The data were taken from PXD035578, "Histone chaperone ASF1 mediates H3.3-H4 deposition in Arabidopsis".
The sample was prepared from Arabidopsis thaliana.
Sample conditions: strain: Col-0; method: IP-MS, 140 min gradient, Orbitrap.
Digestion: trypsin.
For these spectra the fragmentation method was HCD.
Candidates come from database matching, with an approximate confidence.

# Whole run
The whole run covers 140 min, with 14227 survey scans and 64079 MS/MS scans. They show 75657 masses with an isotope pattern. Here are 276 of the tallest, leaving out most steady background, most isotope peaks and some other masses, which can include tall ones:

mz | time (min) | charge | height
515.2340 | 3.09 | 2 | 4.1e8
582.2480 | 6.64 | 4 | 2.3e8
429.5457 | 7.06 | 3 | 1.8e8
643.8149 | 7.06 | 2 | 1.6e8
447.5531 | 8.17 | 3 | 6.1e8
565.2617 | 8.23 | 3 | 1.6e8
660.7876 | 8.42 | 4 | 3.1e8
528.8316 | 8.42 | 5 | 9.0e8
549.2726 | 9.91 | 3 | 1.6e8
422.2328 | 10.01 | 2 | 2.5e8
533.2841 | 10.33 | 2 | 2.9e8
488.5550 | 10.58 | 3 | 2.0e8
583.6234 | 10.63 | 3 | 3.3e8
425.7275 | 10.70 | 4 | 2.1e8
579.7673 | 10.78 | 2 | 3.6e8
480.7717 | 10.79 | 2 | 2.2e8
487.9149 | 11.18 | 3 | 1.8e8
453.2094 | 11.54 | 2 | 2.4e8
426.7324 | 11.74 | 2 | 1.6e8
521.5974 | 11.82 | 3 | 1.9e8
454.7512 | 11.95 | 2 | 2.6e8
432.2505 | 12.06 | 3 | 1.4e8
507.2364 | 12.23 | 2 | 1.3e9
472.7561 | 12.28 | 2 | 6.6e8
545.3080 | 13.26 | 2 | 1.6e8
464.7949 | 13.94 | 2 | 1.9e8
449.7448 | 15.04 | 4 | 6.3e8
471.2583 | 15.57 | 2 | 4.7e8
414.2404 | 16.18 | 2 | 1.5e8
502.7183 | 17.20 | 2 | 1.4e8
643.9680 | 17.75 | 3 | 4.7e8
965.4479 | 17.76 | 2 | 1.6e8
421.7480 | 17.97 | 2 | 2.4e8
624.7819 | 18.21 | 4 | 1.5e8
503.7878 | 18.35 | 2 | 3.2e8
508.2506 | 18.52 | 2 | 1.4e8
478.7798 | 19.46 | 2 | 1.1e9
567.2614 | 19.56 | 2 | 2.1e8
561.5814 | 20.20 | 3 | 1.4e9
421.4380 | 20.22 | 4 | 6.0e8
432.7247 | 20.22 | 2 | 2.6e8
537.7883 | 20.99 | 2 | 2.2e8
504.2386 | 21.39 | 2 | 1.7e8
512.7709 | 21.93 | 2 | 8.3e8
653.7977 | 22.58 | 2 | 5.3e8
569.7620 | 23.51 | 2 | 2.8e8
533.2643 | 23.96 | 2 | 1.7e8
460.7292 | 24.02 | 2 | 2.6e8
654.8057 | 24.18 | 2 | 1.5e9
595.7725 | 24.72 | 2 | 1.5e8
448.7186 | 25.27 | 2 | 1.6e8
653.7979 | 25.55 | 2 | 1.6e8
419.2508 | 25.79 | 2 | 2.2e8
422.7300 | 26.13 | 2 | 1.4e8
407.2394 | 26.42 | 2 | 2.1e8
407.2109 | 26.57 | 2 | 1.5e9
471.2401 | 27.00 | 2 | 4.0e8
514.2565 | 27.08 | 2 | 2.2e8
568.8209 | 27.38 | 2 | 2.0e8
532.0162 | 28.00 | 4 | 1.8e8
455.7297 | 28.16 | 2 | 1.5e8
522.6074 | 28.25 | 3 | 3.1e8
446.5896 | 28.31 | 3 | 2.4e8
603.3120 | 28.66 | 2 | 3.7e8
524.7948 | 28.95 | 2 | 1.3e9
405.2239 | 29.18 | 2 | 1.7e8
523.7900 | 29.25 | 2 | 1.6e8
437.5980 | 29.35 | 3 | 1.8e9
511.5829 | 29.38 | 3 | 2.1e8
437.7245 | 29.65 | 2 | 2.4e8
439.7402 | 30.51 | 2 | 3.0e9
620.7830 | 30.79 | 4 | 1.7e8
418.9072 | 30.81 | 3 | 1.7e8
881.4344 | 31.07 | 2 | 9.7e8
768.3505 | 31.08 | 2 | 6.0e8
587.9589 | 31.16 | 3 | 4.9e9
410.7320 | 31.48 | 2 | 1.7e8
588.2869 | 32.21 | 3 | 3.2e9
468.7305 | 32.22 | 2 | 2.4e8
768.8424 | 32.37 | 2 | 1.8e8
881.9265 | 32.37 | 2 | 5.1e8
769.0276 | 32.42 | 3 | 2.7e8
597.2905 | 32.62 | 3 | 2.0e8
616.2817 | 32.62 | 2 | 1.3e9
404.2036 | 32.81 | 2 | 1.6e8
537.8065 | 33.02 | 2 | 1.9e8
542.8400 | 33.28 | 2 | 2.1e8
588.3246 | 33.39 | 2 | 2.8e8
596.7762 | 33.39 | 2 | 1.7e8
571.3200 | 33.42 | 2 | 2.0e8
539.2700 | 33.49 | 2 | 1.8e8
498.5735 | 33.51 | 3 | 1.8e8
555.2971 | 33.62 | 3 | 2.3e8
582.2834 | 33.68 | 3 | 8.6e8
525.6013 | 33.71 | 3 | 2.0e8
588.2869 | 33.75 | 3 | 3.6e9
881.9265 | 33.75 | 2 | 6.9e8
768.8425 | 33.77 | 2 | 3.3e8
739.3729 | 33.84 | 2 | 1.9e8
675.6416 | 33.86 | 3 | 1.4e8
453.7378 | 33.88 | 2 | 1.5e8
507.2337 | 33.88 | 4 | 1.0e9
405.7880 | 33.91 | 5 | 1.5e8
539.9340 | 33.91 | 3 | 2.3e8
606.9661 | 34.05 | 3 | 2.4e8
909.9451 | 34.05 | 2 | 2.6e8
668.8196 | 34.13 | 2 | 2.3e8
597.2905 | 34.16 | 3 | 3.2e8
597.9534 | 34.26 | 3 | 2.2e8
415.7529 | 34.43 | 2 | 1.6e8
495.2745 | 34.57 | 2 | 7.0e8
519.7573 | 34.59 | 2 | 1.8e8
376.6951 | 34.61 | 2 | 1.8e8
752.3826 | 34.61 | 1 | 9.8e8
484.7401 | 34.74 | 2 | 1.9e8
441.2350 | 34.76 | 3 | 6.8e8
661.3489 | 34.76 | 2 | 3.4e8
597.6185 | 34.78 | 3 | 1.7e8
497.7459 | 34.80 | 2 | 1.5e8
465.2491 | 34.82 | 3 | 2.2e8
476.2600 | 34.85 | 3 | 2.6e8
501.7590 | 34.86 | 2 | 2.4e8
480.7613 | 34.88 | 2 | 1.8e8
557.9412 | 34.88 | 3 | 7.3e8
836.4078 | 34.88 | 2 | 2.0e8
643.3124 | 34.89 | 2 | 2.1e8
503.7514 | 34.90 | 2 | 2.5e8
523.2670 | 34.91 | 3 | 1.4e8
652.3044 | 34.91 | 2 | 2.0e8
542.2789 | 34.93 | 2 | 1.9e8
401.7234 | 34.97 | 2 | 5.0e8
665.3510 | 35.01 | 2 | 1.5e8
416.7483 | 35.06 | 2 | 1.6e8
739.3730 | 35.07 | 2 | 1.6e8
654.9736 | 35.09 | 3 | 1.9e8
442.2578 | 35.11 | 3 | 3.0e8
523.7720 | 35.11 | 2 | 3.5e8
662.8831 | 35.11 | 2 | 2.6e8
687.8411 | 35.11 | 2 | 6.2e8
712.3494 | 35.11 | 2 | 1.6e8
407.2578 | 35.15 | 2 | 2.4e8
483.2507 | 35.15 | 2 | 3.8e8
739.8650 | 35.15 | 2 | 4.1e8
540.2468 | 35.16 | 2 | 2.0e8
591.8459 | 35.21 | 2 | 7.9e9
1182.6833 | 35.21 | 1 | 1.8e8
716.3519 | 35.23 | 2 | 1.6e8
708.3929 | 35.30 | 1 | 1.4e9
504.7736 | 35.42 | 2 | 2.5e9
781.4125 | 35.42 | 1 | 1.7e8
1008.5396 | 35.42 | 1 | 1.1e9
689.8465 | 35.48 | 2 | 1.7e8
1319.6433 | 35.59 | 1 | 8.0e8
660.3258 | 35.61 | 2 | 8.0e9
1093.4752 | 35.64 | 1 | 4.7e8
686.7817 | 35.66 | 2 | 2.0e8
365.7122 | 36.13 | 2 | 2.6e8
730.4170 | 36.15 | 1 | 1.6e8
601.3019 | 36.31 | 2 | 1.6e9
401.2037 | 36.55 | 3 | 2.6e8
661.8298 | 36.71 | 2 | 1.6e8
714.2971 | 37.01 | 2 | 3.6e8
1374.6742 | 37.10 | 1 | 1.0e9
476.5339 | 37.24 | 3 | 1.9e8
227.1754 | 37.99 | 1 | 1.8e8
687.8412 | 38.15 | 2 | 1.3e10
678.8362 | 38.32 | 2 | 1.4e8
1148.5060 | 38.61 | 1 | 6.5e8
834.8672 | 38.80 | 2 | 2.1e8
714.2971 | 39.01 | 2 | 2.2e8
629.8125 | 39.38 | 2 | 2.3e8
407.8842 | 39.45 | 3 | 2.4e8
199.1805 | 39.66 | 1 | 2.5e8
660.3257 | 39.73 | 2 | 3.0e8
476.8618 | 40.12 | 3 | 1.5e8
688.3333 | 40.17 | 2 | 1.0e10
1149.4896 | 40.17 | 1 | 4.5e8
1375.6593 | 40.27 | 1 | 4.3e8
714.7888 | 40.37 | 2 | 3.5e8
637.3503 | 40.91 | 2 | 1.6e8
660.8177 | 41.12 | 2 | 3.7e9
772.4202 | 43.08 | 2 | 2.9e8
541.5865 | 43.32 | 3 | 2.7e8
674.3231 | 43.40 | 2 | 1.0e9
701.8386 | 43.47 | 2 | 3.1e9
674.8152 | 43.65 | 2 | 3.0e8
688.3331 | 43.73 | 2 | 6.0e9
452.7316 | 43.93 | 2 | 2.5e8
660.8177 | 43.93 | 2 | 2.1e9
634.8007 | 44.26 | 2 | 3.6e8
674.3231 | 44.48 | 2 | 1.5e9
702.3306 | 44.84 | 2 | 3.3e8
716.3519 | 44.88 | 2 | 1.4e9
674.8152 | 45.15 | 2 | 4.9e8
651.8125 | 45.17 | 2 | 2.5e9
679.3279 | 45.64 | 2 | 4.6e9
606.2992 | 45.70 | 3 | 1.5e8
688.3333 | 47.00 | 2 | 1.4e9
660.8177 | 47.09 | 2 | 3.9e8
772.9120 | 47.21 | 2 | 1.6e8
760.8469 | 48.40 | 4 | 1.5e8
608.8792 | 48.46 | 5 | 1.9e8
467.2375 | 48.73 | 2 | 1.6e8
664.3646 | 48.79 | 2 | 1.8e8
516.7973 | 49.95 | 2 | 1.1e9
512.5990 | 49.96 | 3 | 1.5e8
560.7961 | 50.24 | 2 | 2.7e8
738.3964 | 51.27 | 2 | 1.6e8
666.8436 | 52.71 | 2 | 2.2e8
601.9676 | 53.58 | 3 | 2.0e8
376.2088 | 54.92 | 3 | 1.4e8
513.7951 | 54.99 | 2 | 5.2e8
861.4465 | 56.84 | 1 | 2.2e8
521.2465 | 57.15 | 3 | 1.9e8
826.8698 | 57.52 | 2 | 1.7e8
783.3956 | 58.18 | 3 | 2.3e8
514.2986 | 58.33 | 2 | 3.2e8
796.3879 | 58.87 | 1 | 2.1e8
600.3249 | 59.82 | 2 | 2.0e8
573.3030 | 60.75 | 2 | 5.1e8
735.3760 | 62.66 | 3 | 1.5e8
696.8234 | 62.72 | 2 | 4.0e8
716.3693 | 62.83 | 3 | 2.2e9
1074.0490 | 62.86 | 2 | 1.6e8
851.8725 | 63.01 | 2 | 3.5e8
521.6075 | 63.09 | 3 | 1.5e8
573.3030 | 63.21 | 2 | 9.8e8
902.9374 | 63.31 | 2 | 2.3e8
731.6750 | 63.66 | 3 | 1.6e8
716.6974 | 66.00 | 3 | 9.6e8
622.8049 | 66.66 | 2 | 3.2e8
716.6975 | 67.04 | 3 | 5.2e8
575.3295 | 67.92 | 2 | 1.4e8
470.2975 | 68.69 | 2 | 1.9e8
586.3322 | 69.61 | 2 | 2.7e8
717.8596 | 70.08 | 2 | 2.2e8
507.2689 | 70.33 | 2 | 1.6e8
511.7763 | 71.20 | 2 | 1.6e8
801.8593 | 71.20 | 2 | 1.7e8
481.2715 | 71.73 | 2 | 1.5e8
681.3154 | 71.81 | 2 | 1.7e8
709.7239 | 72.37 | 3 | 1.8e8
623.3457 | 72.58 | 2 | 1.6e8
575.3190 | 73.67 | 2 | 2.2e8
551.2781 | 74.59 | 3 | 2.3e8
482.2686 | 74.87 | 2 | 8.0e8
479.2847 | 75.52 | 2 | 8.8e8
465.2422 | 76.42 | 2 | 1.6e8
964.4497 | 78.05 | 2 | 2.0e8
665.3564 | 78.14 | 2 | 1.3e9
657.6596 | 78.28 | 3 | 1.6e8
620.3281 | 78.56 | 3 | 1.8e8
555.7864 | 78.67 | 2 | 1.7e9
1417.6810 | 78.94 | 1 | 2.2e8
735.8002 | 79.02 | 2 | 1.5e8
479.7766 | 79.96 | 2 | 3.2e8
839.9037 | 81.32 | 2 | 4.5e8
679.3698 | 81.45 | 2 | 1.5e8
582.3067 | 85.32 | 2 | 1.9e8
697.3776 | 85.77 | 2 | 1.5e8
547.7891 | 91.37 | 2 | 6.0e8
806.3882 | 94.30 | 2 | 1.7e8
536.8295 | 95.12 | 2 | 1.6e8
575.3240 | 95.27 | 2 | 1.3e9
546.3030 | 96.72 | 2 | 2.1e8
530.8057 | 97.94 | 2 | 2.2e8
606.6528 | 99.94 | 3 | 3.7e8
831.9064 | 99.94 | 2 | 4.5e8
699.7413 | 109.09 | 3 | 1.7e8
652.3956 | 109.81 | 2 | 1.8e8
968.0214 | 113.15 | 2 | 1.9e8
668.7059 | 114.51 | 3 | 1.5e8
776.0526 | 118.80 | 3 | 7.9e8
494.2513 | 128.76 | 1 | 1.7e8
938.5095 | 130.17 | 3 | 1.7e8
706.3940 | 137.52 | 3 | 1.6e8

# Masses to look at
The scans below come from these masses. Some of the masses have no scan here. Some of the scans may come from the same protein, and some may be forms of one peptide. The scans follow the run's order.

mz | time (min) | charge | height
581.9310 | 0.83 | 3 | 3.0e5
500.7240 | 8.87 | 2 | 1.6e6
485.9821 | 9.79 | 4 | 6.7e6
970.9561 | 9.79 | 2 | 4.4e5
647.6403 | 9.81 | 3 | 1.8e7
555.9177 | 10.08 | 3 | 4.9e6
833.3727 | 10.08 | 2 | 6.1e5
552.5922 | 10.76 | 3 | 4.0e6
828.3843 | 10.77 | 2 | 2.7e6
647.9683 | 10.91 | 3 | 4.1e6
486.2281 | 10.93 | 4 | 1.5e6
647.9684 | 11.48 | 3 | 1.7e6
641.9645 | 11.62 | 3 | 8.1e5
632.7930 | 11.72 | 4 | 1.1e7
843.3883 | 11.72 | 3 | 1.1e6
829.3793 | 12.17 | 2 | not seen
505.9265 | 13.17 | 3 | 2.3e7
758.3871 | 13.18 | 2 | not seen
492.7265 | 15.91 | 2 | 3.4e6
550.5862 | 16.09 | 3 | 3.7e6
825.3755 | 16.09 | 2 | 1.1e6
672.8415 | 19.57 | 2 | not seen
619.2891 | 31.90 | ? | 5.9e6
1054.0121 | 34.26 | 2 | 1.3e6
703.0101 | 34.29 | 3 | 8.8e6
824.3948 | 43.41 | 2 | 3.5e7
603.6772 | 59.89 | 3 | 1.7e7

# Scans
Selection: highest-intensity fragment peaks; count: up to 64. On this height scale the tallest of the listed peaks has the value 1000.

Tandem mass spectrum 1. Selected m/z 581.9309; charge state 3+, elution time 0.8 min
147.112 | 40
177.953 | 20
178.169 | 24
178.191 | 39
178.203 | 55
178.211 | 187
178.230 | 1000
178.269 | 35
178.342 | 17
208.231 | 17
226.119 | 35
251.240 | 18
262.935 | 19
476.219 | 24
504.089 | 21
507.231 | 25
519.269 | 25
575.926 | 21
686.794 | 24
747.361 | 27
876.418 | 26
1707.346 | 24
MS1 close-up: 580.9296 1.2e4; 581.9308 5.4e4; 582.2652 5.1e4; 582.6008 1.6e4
Peak identities:
147.112 y1
507.231 y9++
519.269 y5
575.926 p-H2O+++
686.794 y12++
747.361 y7
876.418 y8
Putative IDs: {"ENKEETHENNGESVK": "probable, 90%"}

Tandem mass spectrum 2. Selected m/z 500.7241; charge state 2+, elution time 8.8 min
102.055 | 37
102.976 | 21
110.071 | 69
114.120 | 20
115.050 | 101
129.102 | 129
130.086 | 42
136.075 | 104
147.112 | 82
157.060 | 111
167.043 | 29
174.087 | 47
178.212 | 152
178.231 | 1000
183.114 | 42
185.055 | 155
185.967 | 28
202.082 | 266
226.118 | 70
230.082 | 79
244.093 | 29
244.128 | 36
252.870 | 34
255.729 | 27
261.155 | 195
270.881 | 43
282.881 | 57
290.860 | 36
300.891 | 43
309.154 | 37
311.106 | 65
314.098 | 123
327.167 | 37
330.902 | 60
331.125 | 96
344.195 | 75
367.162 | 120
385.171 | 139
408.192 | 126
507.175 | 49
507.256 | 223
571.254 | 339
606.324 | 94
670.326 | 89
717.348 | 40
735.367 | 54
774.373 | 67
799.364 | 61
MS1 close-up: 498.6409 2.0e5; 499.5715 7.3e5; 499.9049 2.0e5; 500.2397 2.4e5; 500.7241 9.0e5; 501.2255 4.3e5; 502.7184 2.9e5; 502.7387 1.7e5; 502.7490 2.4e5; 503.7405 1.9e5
Peak identities:
102.055 immonium E
129.102 y1-H2O
130.086 y1-NH3
136.075 immonium Y
147.112 y1
174.087 a2
185.055 b2-NH3
202.082 b2
244.128 y2-NH3
261.155 y2
314.098 b3-NH3
331.125 b3
344.195 y3-CH4SO
408.192 y3
507.256 y4-CH4SO
571.254 y4
606.324 y5-CH4SO
670.326 y5
735.367 y6-CH4SO
799.364 y6
Putative IDs: {"SNEVYM(+15.99)NK": "confident, 99%"}

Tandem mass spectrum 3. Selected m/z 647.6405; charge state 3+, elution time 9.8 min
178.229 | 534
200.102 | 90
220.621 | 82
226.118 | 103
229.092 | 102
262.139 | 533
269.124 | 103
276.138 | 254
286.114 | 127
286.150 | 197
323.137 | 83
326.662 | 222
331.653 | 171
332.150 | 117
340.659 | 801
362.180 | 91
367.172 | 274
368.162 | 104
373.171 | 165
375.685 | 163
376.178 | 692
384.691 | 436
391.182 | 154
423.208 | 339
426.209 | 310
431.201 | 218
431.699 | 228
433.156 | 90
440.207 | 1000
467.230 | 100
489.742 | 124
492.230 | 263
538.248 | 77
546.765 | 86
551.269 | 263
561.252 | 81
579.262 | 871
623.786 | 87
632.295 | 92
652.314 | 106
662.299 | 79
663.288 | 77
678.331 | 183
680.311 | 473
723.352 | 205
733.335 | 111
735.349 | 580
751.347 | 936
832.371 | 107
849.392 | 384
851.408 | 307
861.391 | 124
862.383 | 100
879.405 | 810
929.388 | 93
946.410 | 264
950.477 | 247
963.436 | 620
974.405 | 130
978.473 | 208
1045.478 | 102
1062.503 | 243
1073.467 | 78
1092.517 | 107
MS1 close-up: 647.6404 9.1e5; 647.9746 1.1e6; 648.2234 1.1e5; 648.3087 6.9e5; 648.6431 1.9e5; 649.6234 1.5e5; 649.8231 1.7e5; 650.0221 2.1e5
Peak identities:
200.102 int(AQ)
229.092 int(NN)
262.139 y2
269.124 b2-NH3
276.138 b4++
286.114 int(NNG)
286.150 b2
331.653 b5-H2O++
332.150 b5-NH3++
340.659 b5++
367.172 b6-H2O++
373.171 y3-H2O
376.178 b6++
391.182 y3
423.208 b3
431.201 b7-H2O++
431.699 b7-H2O++ M+1
433.156 int(STED)
440.207 b7++
489.742 b8++
492.230 y4
538.248 b9-NH3++
546.765 b9++
551.269 b4
561.252 y5-H2O
579.262 y5
623.786 b11-NH3++
632.295 b11++
652.314 a5
662.299 b5-H2O
663.288 b5-NH3
678.331 y6
680.311 b5
723.352 a6
733.335 b6-H2O
735.349 y7
751.347 b6
832.371 y8-NH3
849.392 y8
851.408 a7
861.391 b7-H2O
862.383 b7-NH3
879.405 b7
946.410 y9-NH3
950.477 a8
963.436 y9
978.473 b8
1045.478 y10-NH3
1062.503 y10
1092.517 b9
Putative IDs: {"ERHQEAQVNNGVSTEDK": "confident, 99%"}

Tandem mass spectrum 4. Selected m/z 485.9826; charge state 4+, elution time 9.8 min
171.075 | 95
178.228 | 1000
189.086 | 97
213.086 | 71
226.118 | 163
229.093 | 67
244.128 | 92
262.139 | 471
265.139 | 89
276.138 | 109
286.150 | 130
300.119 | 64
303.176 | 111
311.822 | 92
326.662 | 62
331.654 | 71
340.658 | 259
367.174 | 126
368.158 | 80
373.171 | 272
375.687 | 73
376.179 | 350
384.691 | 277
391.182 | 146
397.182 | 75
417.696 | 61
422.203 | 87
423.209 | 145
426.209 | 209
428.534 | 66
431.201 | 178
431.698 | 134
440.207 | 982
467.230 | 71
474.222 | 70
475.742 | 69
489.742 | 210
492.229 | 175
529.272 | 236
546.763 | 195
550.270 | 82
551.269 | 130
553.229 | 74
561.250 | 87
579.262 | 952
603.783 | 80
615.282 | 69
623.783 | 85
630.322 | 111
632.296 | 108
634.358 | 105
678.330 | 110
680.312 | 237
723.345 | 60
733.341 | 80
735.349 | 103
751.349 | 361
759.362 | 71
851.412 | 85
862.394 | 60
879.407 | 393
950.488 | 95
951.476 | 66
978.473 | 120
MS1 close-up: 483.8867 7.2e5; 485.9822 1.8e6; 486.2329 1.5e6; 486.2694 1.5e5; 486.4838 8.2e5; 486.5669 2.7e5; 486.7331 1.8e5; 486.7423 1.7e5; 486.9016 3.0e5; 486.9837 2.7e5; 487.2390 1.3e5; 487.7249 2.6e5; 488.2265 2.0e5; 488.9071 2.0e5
The same neutral mass as scan 3, at another charge and at about the same time. Recurring here: scan 3's b9++, b11++, y2, y3, y4, y5, y6 and y7.
Peak identities:
171.075 int(ST-H2O)
189.086 int(ST)
229.093 int(NN)
244.128 y2-H2O
262.139 y2
276.138 b4++
286.150 b2
331.654 b5-H2O++
340.658 b5++
367.174 b6-H2O++
373.171 y3-H2O
376.179 b6++
391.182 y3
423.209 b3
431.201 b7-H2O++
431.698 b7-NH3++
440.207 b7++
474.222 y4-H2O
489.742 b8++
492.229 y4
546.763 b9++
551.269 b4
561.250 y5-H2O
579.262 y5
603.783 b10++
623.783 b11-NH3++
632.296 b11++
678.330 y6
680.312 b5
733.341 b6-H2O
735.349 y7
751.349 b6
851.412 a7
879.407 b7
978.473 b8
Putative IDs: {"ERHQEAQVNNGVSTEDK": "confident, 99%"}

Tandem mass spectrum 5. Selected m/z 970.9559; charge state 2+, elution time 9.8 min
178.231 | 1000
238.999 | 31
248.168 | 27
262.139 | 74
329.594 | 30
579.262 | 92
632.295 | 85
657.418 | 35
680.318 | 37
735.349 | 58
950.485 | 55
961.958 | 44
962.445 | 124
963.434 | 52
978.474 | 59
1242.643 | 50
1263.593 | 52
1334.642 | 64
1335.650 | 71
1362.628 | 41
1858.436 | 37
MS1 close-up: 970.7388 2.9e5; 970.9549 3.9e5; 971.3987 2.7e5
Same neutral mass as scan 3, at another charge and at about the same time. Recurring here: scan 3's b5, b8, b11++, y2, y5, y7 and y9.
Peak identities:
262.139 y2
579.262 y5
632.295 b11++
680.318 b5
735.349 y7
950.485 a8
961.958 p-H2O++
962.445 p-NH3++
963.434 y9
978.474 b8
1263.593 b11
1362.628 b12
Putative IDs: {"ERHQEAQVNNGVSTEDK": "probable, 90%"}

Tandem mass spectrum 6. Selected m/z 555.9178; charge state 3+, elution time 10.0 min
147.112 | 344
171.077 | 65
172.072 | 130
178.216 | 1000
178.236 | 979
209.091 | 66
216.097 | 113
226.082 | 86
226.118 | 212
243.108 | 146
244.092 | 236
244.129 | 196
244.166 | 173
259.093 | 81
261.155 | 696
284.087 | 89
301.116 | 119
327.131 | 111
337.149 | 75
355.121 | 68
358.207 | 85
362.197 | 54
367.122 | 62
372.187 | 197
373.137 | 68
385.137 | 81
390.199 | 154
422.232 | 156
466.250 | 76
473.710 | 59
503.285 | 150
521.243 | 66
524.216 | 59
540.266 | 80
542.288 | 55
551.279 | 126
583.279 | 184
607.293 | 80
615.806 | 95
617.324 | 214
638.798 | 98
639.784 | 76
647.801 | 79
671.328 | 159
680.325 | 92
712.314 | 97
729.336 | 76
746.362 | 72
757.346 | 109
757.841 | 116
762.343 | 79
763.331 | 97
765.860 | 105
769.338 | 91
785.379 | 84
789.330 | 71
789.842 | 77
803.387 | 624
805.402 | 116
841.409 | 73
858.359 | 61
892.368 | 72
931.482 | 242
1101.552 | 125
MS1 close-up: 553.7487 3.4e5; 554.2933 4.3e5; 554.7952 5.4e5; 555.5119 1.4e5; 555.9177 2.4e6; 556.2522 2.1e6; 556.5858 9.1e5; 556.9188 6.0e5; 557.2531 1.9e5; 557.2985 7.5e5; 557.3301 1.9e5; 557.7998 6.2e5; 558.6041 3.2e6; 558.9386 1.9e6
Peak identities:
147.112 y1
172.072 int(GN)
216.097 int(NE-CO)
226.082 b3-NH3
243.108 b3
244.092 int(NE)
244.129 y2-NH3
259.093 int(EE)
261.155 y2
301.116 int(GNE)
355.121 b4-NH3
372.187 y3-H2O
373.137 int(NEE)
390.199 y3
466.250 y8++
503.285 y4
551.279 y10-CH4SO++
583.279 y10++
617.324 y5
638.798 y11-H2O++
647.801 y11++
680.325 y12-CH4SO++
712.314 y12++
729.336 y6-NH3
746.362 y6
769.338 y13++
785.379 y7-H2O
789.330 y14-NH3++
803.387 y7
931.482 y8
1101.552 y10-CH4SO
Putative IDs: {"AGNEESM(+15.99)KGENLENK": "confident, 99%"}

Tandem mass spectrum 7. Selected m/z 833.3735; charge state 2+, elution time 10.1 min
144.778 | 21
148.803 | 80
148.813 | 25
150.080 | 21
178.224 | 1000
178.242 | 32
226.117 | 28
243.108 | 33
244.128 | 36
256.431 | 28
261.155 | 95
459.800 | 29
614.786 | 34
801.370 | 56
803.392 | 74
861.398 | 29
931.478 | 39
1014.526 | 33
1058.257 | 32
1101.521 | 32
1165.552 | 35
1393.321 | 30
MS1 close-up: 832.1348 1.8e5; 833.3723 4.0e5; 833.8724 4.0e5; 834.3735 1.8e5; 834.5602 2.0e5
The same neutral mass as scan 6, at another charge and at about the same time. The peaks in common include that scan's b3, y2, y7 and y8.
Peak identities:
243.108 b3
244.128 y2-NH3
261.155 y2
801.370 p-CH4SO++
803.392 y7
931.478 y8
1165.552 y10
Putative IDs: {"AGNEESM(+15.99)KGENLENK": "probable, 90%"}

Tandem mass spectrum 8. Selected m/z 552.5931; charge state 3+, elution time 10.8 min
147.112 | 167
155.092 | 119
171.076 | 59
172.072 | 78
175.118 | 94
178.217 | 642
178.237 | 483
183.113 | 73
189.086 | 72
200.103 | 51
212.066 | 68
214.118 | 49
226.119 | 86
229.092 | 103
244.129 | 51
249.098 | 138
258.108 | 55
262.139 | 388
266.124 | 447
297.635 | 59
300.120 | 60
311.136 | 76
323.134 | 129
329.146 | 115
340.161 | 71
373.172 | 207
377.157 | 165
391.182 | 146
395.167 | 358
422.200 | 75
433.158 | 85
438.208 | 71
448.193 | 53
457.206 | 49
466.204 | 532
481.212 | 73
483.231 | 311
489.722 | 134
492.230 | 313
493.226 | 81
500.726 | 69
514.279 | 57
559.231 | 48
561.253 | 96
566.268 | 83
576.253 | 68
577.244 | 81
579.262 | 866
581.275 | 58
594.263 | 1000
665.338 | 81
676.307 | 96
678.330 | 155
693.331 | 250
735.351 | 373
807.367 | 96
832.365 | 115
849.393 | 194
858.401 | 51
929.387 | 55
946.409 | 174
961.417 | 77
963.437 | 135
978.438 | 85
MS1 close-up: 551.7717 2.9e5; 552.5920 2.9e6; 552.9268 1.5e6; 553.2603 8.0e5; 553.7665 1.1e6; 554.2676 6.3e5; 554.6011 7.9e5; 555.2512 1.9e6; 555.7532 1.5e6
Against scan 5, this peptide measures about 285.14 Da lighter. Recurring here: scan 5's y2, y5, y7 and y9. Shifted by that mass, divided by the ion's charge: that scan's b8 to 693.331 (b6 here), b11 to 978.438 (b9 here), b11++ to 489.722 (b9++ here).
Peak identities:
147.112 y1
171.076 int(ST-H2O)
172.072 int(NG)
189.086 int(ST)
200.103 int(AQ)
214.118 int(VN)
229.092 int(NN)
244.129 y2-H2O
249.098 b2-NH3
258.108 int(QE)
262.139 y2
266.124 b2
297.635 b5++
311.136 int(QEA-H2O)
329.146 int(QEA)
373.172 y3-H2O
377.157 b3-H2O
391.182 y3
395.167 b3
433.158 int(STED)
438.208 a4
448.193 b4-H2O
457.206 int(QEAQ)
466.204 b4
481.212 b9-NH3++
489.722 b9++
492.230 y4
561.253 y5-H2O
566.268 a5
576.253 b5-H2O
579.262 y5
594.263 b5
665.338 a6
676.307 b6-NH3
678.330 y6
693.331 b6
735.351 y7
807.367 b7
832.365 y8-NH3
849.393 y8
946.409 y9-NH3
961.417 b9-NH3
963.437 y9
978.438 b9
Putative IDs: {"HQEAQVNNGVSTEDK": "confident, 99%"}

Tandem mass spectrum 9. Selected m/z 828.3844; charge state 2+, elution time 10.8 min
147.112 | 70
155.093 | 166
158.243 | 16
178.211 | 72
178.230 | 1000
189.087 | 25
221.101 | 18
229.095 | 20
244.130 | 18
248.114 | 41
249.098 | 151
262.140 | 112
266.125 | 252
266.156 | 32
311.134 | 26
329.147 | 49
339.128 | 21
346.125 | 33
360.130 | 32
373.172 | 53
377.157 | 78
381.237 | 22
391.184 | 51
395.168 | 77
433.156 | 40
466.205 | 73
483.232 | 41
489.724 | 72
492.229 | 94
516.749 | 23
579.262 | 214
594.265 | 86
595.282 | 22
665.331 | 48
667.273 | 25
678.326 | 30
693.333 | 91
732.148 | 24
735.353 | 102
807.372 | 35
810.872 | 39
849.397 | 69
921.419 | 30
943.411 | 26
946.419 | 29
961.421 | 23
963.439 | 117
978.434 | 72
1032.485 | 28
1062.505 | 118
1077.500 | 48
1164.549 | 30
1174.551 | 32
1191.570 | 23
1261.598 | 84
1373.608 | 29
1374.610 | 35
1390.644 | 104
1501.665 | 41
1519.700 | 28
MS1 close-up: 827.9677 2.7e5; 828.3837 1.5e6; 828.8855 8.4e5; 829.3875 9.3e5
Same neutral mass as scan 8, in a different charge state and at about the same time. Recurring here: scan 8's y2, y3, y4, y5, y6, y7, y8 and y9.
Peak identities:
147.112 y1
189.087 int(ST)
229.095 int(NN)
244.130 y2-H2O
248.114 b2-H2O
249.098 b2-NH3
262.140 y2
266.125 b2
311.134 int(QEA-H2O)
329.147 int(QEA)
346.125 int(TED)
373.172 y3-H2O
377.157 b3-H2O
391.184 y3
395.168 b3
433.156 int(STED)
466.205 b4
489.724 b9++
492.229 y4
579.262 y5
594.265 b5
678.326 y6
693.333 b6
735.353 y7
807.372 b7
849.397 y8
921.419 b8
946.419 y9-NH3
961.421 b9-NH3
963.439 y9
978.434 b9
1062.505 y10
1077.500 b10
1164.549 b11
1261.598 y12
1373.608 y13-NH3
1374.610 y13-NH3 M+1
1390.644 y13
1501.665 y14-NH3
Putative IDs: {"HQEAQVNNGVSTEDK": "confident, 99%"}

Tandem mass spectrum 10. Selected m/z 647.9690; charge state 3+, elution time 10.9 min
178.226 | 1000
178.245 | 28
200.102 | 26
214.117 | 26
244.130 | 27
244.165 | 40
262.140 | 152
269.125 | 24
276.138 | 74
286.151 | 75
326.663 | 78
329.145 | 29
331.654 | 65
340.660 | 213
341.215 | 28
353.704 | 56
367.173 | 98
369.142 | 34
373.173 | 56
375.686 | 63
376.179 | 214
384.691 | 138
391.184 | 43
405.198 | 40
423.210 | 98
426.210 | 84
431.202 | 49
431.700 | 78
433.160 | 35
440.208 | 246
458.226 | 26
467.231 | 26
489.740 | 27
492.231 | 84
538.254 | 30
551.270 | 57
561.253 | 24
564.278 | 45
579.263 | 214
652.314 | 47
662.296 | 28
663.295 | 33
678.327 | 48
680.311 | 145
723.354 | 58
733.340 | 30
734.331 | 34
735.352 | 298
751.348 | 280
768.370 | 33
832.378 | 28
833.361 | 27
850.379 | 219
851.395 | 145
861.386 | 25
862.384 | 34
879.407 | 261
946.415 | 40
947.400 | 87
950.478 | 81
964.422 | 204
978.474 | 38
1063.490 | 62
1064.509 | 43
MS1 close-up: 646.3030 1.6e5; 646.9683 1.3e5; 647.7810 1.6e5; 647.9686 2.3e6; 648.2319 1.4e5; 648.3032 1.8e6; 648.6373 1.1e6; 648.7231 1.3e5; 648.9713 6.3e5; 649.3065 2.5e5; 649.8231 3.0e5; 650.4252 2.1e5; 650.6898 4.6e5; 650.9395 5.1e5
Compared with scan 4, the neutral mass is about 0.98 Da heavier. The peaks in common include scan 4's b8, b8++, y2, y3, y4, y5, y6 and y7.
Peak identities:
200.102 int(AQ)
214.117 int(VN)
244.130 y2-H2O
262.140 y2
269.125 b2-NH3
276.138 b4++
286.151 b2
329.145 int(QEA)
331.654 b5-H2O++
340.660 b5++
367.173 b6-H2O++
373.173 y3-H2O
376.179 b6++
391.184 y3
405.198 b3-H2O
423.210 b3
431.202 b7-H2O++
433.160 int(STED)
440.208 b7++
489.740 b8++
492.231 y4
538.254 b9-NH3++
551.270 b4
561.253 y5-H2O
579.263 y5
652.314 a5
662.296 b5-H2O
678.327 y6
680.311 b5
723.354 a6
733.340 b6-H2O
735.352 y7
751.348 b6
833.361 y8-NH3
850.379 y8
862.384 b7-NH3
879.407 b7
946.415 y9-H2O
947.400 y9-NH3
950.478 a8
964.422 y9
978.474 b8
1063.490 y10
Putative IDs: {"ERHQEAQVNN(+0.98)GVSTEDK": "confident, 99%"}

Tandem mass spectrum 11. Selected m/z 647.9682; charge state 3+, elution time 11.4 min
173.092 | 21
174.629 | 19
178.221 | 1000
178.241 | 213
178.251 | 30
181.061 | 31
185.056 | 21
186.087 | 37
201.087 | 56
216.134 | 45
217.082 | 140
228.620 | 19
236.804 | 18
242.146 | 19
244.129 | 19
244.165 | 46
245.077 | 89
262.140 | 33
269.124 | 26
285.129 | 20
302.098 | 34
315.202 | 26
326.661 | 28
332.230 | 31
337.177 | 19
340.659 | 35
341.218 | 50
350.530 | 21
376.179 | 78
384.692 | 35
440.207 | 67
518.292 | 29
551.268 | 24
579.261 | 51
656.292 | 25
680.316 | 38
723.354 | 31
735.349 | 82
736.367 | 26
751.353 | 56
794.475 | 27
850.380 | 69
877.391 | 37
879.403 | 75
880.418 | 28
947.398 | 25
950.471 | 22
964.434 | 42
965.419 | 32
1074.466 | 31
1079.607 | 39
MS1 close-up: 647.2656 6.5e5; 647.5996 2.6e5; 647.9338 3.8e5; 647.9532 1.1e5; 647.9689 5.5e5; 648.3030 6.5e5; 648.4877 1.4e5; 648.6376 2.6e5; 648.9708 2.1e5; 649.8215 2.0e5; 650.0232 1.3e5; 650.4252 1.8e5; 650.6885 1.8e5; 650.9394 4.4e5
The same precursor as scan 10 and at about the same time. Shared peaks include that scan's b6, b6++, b7, b7++, y2, y5, y7 and y8.
Peak identities:
244.129 y2-H2O
262.140 y2
269.124 b2-NH3
340.659 b5++
376.179 b6++
440.207 b7++
551.268 b4
579.261 y5
680.316 b5
723.354 a6
735.349 y7
751.353 b6
850.380 y8
879.403 b7
947.398 y9-NH3
Putative IDs: {"ERHQEAQVNN(+0.98)GVSTEDK": "likely, 75%", "another sequence or form": "unlikely, 25%"}

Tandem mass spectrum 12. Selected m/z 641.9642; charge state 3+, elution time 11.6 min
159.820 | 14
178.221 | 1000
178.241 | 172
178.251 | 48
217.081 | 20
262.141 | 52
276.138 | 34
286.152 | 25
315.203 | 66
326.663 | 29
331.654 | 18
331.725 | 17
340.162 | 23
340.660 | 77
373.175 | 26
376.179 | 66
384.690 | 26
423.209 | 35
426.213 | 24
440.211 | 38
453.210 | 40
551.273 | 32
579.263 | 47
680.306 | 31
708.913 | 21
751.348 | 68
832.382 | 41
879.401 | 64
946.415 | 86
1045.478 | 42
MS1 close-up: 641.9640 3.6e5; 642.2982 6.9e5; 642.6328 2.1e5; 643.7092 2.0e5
Peak identities:
262.141 y2
276.138 b4++
286.152 b2
331.654 b5-H2O++
340.660 b5++
373.175 y3-H2O
376.179 b6++
423.209 b3
440.211 b7++
551.273 b4
579.263 y5
680.306 b5
751.348 b6
832.382 y8
879.401 b7
946.415 y9
1045.478 y10
Putative IDs: {"ERHQEAQVNN(-17.03)GVSTEDK": "possible, 50%", "ERHQEAQVN(-17.03)NGVSTEDK": "unlikely, 25%", "another sequence or form": "unlikely, 25%"}

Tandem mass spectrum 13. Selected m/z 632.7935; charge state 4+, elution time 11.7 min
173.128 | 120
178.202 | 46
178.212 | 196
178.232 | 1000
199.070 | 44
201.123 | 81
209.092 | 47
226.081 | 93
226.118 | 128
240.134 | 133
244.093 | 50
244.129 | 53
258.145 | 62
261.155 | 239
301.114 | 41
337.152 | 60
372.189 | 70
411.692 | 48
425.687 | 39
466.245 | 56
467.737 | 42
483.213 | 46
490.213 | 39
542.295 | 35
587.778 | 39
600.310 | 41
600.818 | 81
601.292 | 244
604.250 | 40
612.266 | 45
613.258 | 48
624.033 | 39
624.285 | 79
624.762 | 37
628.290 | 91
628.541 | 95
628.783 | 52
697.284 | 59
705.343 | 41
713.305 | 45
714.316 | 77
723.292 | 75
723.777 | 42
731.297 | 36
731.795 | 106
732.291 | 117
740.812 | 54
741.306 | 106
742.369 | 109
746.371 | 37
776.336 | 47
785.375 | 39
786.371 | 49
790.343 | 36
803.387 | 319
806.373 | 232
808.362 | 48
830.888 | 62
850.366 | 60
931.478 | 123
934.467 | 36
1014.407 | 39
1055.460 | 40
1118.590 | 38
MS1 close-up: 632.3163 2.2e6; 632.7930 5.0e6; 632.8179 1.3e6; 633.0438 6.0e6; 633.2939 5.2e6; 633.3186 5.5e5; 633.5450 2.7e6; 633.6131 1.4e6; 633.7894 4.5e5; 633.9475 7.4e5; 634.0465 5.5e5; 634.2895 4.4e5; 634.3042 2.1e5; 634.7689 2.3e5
Peak identities:
226.081 b2-H2O
244.093 b2
244.129 y2-NH3
261.155 y2
301.114 int(NGE)
372.189 b3
425.687 b7-H2O++
466.245 y8++
483.213 b4-H2O
490.213 b8-H2O++
604.250 b10-H2O++
612.266 b5-H2O
613.258 b10++
628.290 p-H2O++++
628.541 p-NH3++++
697.284 b12-H2O++
713.305 b6-H2O
740.812 b13-H2O++
746.371 y6
785.375 y7-H2O
786.371 y7-NH3
790.343 b14-H2O++
803.387 y7
830.888 y15++
850.366 b7-H2O
931.478 y8
Putative IDs: {"ENKEETHENNGESVKGENLENK": "probable, 90%"}

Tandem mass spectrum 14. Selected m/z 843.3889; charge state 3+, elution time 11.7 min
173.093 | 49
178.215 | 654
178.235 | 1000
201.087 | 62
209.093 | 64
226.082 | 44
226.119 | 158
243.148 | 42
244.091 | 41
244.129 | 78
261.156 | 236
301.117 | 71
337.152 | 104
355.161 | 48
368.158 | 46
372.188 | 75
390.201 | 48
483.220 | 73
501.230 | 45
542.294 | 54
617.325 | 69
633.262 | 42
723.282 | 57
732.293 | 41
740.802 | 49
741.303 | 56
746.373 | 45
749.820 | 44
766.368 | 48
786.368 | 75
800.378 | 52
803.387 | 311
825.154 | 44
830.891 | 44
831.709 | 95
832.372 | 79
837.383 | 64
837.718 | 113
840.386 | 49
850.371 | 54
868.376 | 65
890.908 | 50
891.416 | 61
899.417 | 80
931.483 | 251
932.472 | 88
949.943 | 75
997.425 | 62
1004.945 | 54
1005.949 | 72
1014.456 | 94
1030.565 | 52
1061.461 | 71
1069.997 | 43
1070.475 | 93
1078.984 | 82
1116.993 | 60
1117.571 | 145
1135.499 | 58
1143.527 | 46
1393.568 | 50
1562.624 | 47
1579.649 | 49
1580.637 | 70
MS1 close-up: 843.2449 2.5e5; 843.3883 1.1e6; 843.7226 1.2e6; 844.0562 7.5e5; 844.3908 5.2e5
The same neutral mass as scan 13, in a different charge state and at about the same time. Shared peaks include that scan's b2, b3, y2, y6, y7, y8 and y15++.
Peak identities:
226.082 b2-H2O
244.091 b2
244.129 y2-NH3
261.156 y2
301.117 int(NGE)
355.161 b3-NH3
368.158 int(ETH)
372.188 b3
390.201 y3
483.220 b4-H2O
501.230 b4
617.325 y5
633.262 b11-NH3++
740.802 b13-H2O++
741.303 b13-NH3++
746.373 y6
766.368 y14++
786.368 y7-NH3
800.378 y21+++
803.387 y7
830.891 y15++
837.383 p-H2O+++
837.718 p-NH3+++
840.386 a7
850.371 b7-H2O
868.376 b7
890.908 y16-NH3++
891.416 y16-NH3++ M+1
899.417 y16++
931.483 y8
949.943 y17++
997.425 b8
1004.945 b18-NH3++
1005.949 y18-NH3++
1014.456 y18++
1030.565 y9
1061.461 b19-NH3++
1069.997 b19++
1070.475 y19-NH3++
1078.984 y19++
1117.571 y10
1393.568 b12-H2O
1579.649 b14-H2O
1580.637 b14-NH3
Putative IDs: {"ENKEETHENNGESVKGENLENK": "confident, 99%"}

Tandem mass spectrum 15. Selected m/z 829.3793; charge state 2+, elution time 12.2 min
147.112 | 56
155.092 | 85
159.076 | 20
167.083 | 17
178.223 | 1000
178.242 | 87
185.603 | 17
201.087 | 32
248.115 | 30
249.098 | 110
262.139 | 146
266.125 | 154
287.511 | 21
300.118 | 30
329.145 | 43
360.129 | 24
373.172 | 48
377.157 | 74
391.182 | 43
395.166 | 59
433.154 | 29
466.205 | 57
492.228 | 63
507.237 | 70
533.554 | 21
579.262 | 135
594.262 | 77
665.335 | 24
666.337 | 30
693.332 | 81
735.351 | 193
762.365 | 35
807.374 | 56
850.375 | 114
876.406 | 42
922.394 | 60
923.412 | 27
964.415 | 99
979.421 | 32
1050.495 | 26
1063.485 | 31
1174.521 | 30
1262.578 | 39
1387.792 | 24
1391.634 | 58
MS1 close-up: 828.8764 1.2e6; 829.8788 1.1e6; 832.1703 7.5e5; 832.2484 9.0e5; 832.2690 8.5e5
Peak identities:
147.112 y1
201.087 int(EA)
248.115 b2-H2O
249.098 b2-NH3
262.139 y2
266.125 b2
329.145 int(QEA)
373.172 y3-H2O
377.157 b3-H2O
391.182 y3
395.166 b3
433.154 int(STED)
466.205 b4
492.228 y4
579.262 y5
594.262 b5
665.335 a6
666.337 a6 M+1
693.332 b6
735.351 y7
807.374 b7
850.375 y8
922.394 b8
964.415 y9
979.421 b9
1063.485 y10
1174.521 y11-NH3
1262.578 y12
1391.634 y13
Putative IDs: {"HQEAQVNN(+0.98)GVSTEDK isolated at M+1": "probable, 90%"}

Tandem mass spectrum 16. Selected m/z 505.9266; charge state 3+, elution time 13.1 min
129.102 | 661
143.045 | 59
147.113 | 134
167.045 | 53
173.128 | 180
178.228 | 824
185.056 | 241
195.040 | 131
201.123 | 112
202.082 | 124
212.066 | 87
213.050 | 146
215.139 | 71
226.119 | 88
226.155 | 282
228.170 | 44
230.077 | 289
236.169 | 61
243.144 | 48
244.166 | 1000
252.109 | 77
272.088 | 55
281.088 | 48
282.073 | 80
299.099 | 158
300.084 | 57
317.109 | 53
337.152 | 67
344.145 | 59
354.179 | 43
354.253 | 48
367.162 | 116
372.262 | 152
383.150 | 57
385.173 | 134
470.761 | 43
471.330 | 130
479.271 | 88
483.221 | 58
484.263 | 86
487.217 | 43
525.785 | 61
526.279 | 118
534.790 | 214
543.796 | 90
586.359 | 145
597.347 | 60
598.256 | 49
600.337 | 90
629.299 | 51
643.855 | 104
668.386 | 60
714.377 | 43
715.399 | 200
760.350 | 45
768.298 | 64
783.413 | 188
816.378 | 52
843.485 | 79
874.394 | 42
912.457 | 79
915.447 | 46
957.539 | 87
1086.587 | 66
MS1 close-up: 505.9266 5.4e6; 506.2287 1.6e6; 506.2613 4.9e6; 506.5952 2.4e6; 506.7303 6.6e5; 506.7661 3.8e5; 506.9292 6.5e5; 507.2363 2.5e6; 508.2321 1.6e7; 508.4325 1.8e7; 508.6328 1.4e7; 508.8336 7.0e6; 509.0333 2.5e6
Peak identities:
129.102 y1-H2O
147.113 y1
173.128 int(SL-CO)
201.123 int(SL)
202.082 a2
212.066 b2-H2O
213.050 b2-NH3
226.155 y2-H2O
228.170 int(VK)
230.077 b2
236.169 y4++
243.144 int(NK)
244.166 y2
299.099 b3-H2O
300.084 b3-NH3
317.109 b3
344.145 int(EDV)
354.253 y3-H2O
372.262 y3
470.761 y8-NH3++
471.330 y4
479.271 y8++
487.217 int(NKED)
534.790 y9-H2O++
543.796 y9++
586.359 y5
600.337 y10++
643.855 y11++
715.399 y6
843.485 y7
957.539 y8
1086.587 y9
Putative IDs: {"DNSLENKEDVKPK": "confident, 99%"}

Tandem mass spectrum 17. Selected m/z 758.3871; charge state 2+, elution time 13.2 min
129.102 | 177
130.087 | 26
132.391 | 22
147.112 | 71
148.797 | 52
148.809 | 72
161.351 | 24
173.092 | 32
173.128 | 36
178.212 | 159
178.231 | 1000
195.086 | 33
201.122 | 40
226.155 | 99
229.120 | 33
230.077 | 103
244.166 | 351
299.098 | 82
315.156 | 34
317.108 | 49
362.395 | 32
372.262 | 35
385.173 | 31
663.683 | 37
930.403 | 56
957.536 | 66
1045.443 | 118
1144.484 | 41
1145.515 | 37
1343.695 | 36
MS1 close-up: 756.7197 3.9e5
Same neutral mass as scan 16, in a different charge state and at about the same time. Recurring here: scan 16's b2, b3, y1, y2, y3 and y8.
Peak identities:
129.102 y1-H2O
130.087 y1-NH3
147.112 y1
226.155 y2-H2O
230.077 b2
244.166 y2
299.098 b3-H2O
317.108 b3
372.262 y3
930.403 b8
957.536 y8
1045.443 b9
Putative IDs: {"DNSLENKEDVKPK": "confident, 99%"}

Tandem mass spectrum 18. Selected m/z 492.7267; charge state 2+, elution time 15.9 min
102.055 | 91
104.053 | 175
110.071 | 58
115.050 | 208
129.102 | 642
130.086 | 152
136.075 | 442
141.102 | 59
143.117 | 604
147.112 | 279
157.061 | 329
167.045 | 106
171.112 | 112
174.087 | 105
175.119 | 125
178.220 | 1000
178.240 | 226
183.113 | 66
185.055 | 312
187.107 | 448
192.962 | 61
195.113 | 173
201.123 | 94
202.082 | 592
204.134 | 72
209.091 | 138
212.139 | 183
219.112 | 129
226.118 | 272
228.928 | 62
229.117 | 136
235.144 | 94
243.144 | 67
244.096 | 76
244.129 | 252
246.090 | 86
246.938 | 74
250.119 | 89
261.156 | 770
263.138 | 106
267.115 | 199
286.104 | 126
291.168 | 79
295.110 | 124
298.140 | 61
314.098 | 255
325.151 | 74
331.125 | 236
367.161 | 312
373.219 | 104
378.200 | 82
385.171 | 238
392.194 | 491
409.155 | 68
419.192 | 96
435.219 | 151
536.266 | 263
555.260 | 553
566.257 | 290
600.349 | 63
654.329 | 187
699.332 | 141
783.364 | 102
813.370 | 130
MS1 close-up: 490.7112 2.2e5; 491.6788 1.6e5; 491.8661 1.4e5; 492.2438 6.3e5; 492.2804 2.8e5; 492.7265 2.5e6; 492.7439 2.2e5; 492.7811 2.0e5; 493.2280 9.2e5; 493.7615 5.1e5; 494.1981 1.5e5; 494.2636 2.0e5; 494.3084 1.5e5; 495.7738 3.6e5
Relative to scan 2, this peptide measures about 15.99 Da lighter. The peaks in common include scan 2's b2, b3, y1 and y2. Moved by the same mass: that scan's y3 to 392.194, y4 to 555.260, y5 to 654.329, y6 to 783.364.
Peak identities:
102.055 immonium E
104.053 immonium M
129.102 y1-H2O
130.086 y1-NH3
136.075 immonium Y
147.112 y1
174.087 a2
185.055 b2-NH3
202.082 b2
243.144 y2-H2O
244.129 y2-NH3
261.156 y2
314.098 b3-NH3
331.125 b3
392.194 y3
409.155 int(YMN)
555.260 y4
654.329 y5
783.364 y6
Putative IDs: {"SNEVYMNK": "confident, 99%"}
Another precursor seems to contribute: GLNYTGSSGK (2+, m/z 492.24): b2 171.112, y2 204.134, y3 291.168, y4 378.200, y5 435.219, y6 536.266, y7 699.332, y8 813.370

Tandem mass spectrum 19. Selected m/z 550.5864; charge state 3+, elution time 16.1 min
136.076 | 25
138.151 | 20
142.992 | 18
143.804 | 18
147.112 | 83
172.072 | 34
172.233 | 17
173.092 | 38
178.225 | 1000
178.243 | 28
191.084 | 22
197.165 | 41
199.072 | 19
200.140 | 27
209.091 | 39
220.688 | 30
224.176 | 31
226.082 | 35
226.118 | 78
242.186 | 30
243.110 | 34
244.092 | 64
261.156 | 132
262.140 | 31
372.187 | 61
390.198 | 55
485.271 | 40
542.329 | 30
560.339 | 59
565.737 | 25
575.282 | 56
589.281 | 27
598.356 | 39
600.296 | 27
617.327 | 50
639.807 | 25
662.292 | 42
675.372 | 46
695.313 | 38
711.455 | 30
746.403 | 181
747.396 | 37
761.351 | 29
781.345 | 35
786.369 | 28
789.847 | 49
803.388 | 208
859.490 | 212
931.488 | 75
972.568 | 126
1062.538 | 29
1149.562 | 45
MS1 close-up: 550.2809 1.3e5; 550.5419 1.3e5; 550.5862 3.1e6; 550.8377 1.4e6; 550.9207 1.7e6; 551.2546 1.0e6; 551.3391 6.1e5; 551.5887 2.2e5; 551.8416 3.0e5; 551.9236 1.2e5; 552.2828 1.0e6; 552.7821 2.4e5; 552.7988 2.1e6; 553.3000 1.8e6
Relative to scan 6, the neutral mass is about 15.99 Da lighter. The peaks in common include scan 6's b3, y1, y2, y3, y5, y7 and y8. Moved by the same mass, divided by the ion's charge: scan 6's y10++ to 575.282, y11++ to 639.807, y13++ to 761.351.
Peak identities:
147.112 y1
226.082 b3-NH3
243.110 b3
261.156 y2
372.187 y3-H2O
390.198 y3
485.271 y4-H2O
575.282 y10++
600.296 y5-NH3
617.327 y5
639.807 y11++
695.313 b13++
761.351 y13++
781.345 y14-NH3++
786.369 y7-NH3
789.847 y14++
803.388 y7
931.488 y8
1062.538 y9
1149.562 y10
Putative IDs: {"AGNEESMKGENLENK": "confident, 99%"}
Another precursor seems to contribute: KLIADGKLDK (2+, m/z 550.84): b2 242.186, y2 262.140, y5 560.339, b6 598.356, y6 675.372, y7 746.403, y8 859.490

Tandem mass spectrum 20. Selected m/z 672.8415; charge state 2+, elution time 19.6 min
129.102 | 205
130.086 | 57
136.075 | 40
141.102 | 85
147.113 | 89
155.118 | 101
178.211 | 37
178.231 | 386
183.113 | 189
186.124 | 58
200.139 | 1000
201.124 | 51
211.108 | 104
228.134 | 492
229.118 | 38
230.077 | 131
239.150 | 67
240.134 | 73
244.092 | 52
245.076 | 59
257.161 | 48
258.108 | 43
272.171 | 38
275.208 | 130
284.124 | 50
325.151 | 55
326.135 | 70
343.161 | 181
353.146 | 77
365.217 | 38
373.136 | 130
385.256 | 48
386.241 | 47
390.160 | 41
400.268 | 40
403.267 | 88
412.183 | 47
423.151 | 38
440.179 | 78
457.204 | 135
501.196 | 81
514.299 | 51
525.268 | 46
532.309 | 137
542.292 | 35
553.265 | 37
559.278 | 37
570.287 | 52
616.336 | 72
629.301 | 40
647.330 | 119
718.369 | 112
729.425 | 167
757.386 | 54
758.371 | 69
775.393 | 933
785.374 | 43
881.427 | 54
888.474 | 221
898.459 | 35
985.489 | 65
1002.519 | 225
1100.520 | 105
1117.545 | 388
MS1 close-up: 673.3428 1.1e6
Peak identities:
129.102 y1-H2O
130.086 y1-NH3
147.113 y1
200.139 a2
201.124 int(LD-CO)
211.108 b2-NH3
228.134 b2
229.118 int(LD)
230.077 int(DN)
244.092 int(GAD)
245.076 int(DE)
257.161 int(QK)
258.108 int(EQ)
275.208 y2
325.151 b3-H2O
326.135 b3-NH3
343.161 b3
373.136 int(DEQ)
385.256 y3-H2O
386.241 y3-NH3
403.267 y3
440.179 b4-NH3
457.204 b4
514.299 y4-H2O
532.309 y4
542.292 a5
553.265 b5-NH3
559.278 y10++
570.287 b5
647.330 y5
718.369 y6
757.386 y7-H2O
758.371 y7-NH3
775.393 y7
888.474 y8
985.489 y9-NH3
1002.519 y9
1100.520 y10-NH3
1117.545 y10
Putative IDs: {"NLDNIGADEQKK": "confident, 99%"}

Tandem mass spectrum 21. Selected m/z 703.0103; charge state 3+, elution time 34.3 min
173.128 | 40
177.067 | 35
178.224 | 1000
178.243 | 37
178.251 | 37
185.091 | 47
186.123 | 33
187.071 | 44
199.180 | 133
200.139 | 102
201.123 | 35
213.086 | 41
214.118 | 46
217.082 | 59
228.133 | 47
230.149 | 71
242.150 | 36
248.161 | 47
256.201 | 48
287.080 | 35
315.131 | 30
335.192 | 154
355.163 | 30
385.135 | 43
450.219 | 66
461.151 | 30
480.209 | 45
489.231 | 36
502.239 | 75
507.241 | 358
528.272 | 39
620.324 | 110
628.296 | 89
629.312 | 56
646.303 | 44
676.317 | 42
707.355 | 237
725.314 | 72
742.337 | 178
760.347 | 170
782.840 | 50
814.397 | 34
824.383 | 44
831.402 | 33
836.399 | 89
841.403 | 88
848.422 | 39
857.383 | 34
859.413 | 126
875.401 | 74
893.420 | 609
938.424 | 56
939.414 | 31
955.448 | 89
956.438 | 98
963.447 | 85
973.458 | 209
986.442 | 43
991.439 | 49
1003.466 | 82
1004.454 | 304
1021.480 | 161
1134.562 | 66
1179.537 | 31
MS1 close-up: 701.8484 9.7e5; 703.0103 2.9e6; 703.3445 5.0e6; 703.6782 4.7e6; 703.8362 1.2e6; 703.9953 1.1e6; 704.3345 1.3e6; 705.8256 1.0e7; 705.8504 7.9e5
Peak identities:
173.128 int(SI-CO)
186.123 int(KG)
187.071 int(GE)
200.139 int(NI-CO)
201.123 int(SI)
213.086 b2-H2O
214.118 int(NV)
217.082 int(ES)
228.133 int(NI)
230.149 y2-H2O
242.150 int(IQ)
248.161 y2
315.131 int(QGE)
335.192 y3
450.219 y4
489.231 y5-H2O
502.239 y10-H2O++
507.241 y5
620.324 y6
628.296 b6-H2O
646.303 b6
707.355 y7
742.337 b7-H2O
760.347 b7
836.399 y8
841.403 b8-H2O
859.413 b8
875.401 y9-H2O
893.420 y9
955.448 b9-H2O
956.438 b9-NH3
973.458 b9
1003.466 y10-H2O
1004.454 y10-NH3
1021.480 y10
1134.562 y11
Putative IDs: {"ETTKGENVNIQGESIGDSTK": "confident, 99%"}

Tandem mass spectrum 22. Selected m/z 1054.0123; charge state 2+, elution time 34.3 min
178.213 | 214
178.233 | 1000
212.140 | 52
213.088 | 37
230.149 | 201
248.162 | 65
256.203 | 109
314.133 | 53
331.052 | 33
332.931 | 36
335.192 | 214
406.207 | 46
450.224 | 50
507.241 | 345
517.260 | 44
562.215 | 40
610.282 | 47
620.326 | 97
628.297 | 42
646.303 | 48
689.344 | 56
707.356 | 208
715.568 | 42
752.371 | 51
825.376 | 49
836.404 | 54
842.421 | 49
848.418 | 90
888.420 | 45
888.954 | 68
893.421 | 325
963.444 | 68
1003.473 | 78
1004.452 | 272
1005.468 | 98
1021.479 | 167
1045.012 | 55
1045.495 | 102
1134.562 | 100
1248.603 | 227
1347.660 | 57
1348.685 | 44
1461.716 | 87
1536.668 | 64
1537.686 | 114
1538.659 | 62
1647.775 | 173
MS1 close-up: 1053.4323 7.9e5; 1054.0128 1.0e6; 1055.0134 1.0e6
The same neutral mass as scan 21, at another charge and at about the same time. Shared peaks include that scan's y4, y5, y6, y7, y8, y9, y10 and y11.
Peak identities:
213.088 b2-H2O
230.149 y2-H2O
248.162 y2
314.133 b3-H2O
335.192 y3
450.224 y4
507.241 y5
517.260 b5
620.326 y6
628.297 b6-H2O
646.303 b6
689.344 y7-H2O
707.356 y7
836.404 y8
893.421 y9
1003.473 y10-H2O
1004.452 y10-NH3
1021.479 y10
1045.012 p-H2O++
1045.495 p-NH3++
1134.562 y11
1248.603 y12
1347.660 y13
1461.716 y14
1647.775 y16
Putative IDs: {"ETTKGENVNIQGESIGDSTK": "confident, 99%"}

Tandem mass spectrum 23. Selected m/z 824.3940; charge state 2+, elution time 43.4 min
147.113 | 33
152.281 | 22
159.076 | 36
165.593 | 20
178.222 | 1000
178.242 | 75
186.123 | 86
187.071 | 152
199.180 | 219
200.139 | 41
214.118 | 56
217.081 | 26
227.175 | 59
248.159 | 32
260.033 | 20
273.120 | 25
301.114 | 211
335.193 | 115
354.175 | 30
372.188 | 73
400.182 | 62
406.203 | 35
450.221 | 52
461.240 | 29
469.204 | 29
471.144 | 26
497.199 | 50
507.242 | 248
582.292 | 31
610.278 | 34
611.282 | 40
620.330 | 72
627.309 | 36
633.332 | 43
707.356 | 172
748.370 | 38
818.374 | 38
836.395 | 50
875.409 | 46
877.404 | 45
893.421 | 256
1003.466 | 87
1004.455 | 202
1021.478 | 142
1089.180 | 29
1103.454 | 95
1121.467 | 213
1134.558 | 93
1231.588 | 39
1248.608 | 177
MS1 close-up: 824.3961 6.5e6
Relative to scan 21, this peptide measures about 459.24 Da lighter. Shared peaks include scan 21's y4, y5, y6, y7, y8, y9, y10 and y11. Shifted by that mass: scan 21's b6 to 187.071 (b2 here), b7 to 301.114 (b3 here), b8 to 400.182 (b4 here).
Peak identities:
147.113 y1
159.076 a2
186.123 int(NV-CO)
187.071 b2
214.118 int(NV)
217.081 int(ES)
248.159 y2
273.120 a3
301.114 b3
335.193 y3
372.188 a4
400.182 b4
450.221 y4
497.199 b5-NH3
507.242 y5
610.278 b6-NH3
620.330 y6
627.309 b6
707.356 y7
836.395 y8
875.409 y9-H2O
893.421 y9
1003.466 y10-H2O
1004.455 y10-NH3
1021.478 y10
1134.558 y11
1231.588 y12-NH3
1248.608 y12
Putative IDs: {"GENVNIQGESIGDSTK": "confident, 99%"}

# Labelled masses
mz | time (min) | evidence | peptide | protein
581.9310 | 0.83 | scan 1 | ENKEETHENNGESVK | Transmembrane protein, putative (DUF1216) (Q9LH98)
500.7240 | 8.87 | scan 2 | SNEVYM(+15.99)NK | Transmembrane protein, putative (DUF1216) (Q9LH98)
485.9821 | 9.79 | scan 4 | ERHQEAQVNNGVSTEDK | Transmembrane protein, putative (DUF1216) (Q9LH98)
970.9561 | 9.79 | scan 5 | ERHQEAQVNNGVSTEDK | Transmembrane protein, putative (DUF1216) (Q9LH98)
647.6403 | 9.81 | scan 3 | ERHQEAQVNNGVSTEDK | Transmembrane protein, putative (DUF1216) (Q9LH98)
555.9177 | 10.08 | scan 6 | AGNEESM(+15.99)KGENLENK | Transmembrane protein, putative (DUF1216) (Q9LH98)
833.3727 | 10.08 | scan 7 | AGNEESM(+15.99)KGENLENK | Transmembrane protein, putative (DUF1216) (Q9LH98)
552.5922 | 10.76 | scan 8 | HQEAQVNNGVSTEDK | Transmembrane protein, putative (DUF1216) (Q9LH98)
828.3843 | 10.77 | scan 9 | HQEAQVNNGVSTEDK | Transmembrane protein, putative (DUF1216) (Q9LH98)
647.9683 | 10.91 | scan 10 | ERHQEAQVNN(+0.98)GVSTEDK | Transmembrane protein, putative (DUF1216) (Q9LH98)
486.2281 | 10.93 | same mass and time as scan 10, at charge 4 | ERHQEAQVNN(+0.98)GVSTEDK | Transmembrane protein, putative (DUF1216) (Q9LH98)
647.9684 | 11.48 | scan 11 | ERHQEAQVNN(+0.98)GVSTEDK (uncertain) | Transmembrane protein, putative (DUF1216) (Q9LH98), if the peptide is right
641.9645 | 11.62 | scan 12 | ERHQEAQVNN(-17.03)GVSTEDK (only a guess) | Transmembrane protein, putative (DUF1216) (Q9LH98), if the peptide is right
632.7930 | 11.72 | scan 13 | ENKEETHENNGESVKGENLENK | Transmembrane protein, putative (DUF1216) (Q9LH98)
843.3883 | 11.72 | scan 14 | ENKEETHENNGESVKGENLENK | Transmembrane protein, putative (DUF1216) (Q9LH98)
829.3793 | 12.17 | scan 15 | HQEAQVNN(+0.98)GVSTEDK isolated at M+1 | Transmembrane protein, putative (DUF1216) (Q9LH98)
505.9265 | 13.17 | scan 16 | DNSLENKEDVKPK | Transmembrane protein, putative (DUF1216) (Q9LH98)
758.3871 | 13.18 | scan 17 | DNSLENKEDVKPK | Transmembrane protein, putative (DUF1216) (Q9LH98)
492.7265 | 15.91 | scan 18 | SNEVYMNK | Transmembrane protein, putative (DUF1216) (Q9LH98)
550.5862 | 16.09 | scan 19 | AGNEESMKGENLENK | Transmembrane protein, putative (DUF1216) (Q9LH98)
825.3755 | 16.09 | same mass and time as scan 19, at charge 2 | AGNEESMKGENLENK | Transmembrane protein, putative (DUF1216) (Q9LH98)
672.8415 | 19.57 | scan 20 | NLDNIGADEQKK | Transmembrane protein, putative (DUF1216) (Q9LH98)
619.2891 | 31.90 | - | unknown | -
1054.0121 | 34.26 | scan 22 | ETTKGENVNIQGESIGDSTK | Transmembrane protein, putative (DUF1216) (Q9LH98)
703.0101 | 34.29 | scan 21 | ETTKGENVNIQGESIGDSTK | Transmembrane protein, putative (DUF1216) (Q9LH98)
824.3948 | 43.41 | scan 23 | GENVNIQGESIGDSTK | Transmembrane protein, putative (DUF1216) (Q9LH98)
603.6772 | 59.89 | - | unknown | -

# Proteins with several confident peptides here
- Scans 1, 2, 3, 4, 5, 6, 7, 8, 9, 10, 13, 14, 15, 16, 17, 18, 19, 20, 21, 22 and 23: 10 peptides of Transmembrane protein, putative (DUF1216) (At3g28770, Q9LH98). These scans cover residues 418-454, 486-526 and 539-567 of its 2081 residues. Scans 11 and 12 may belong here too.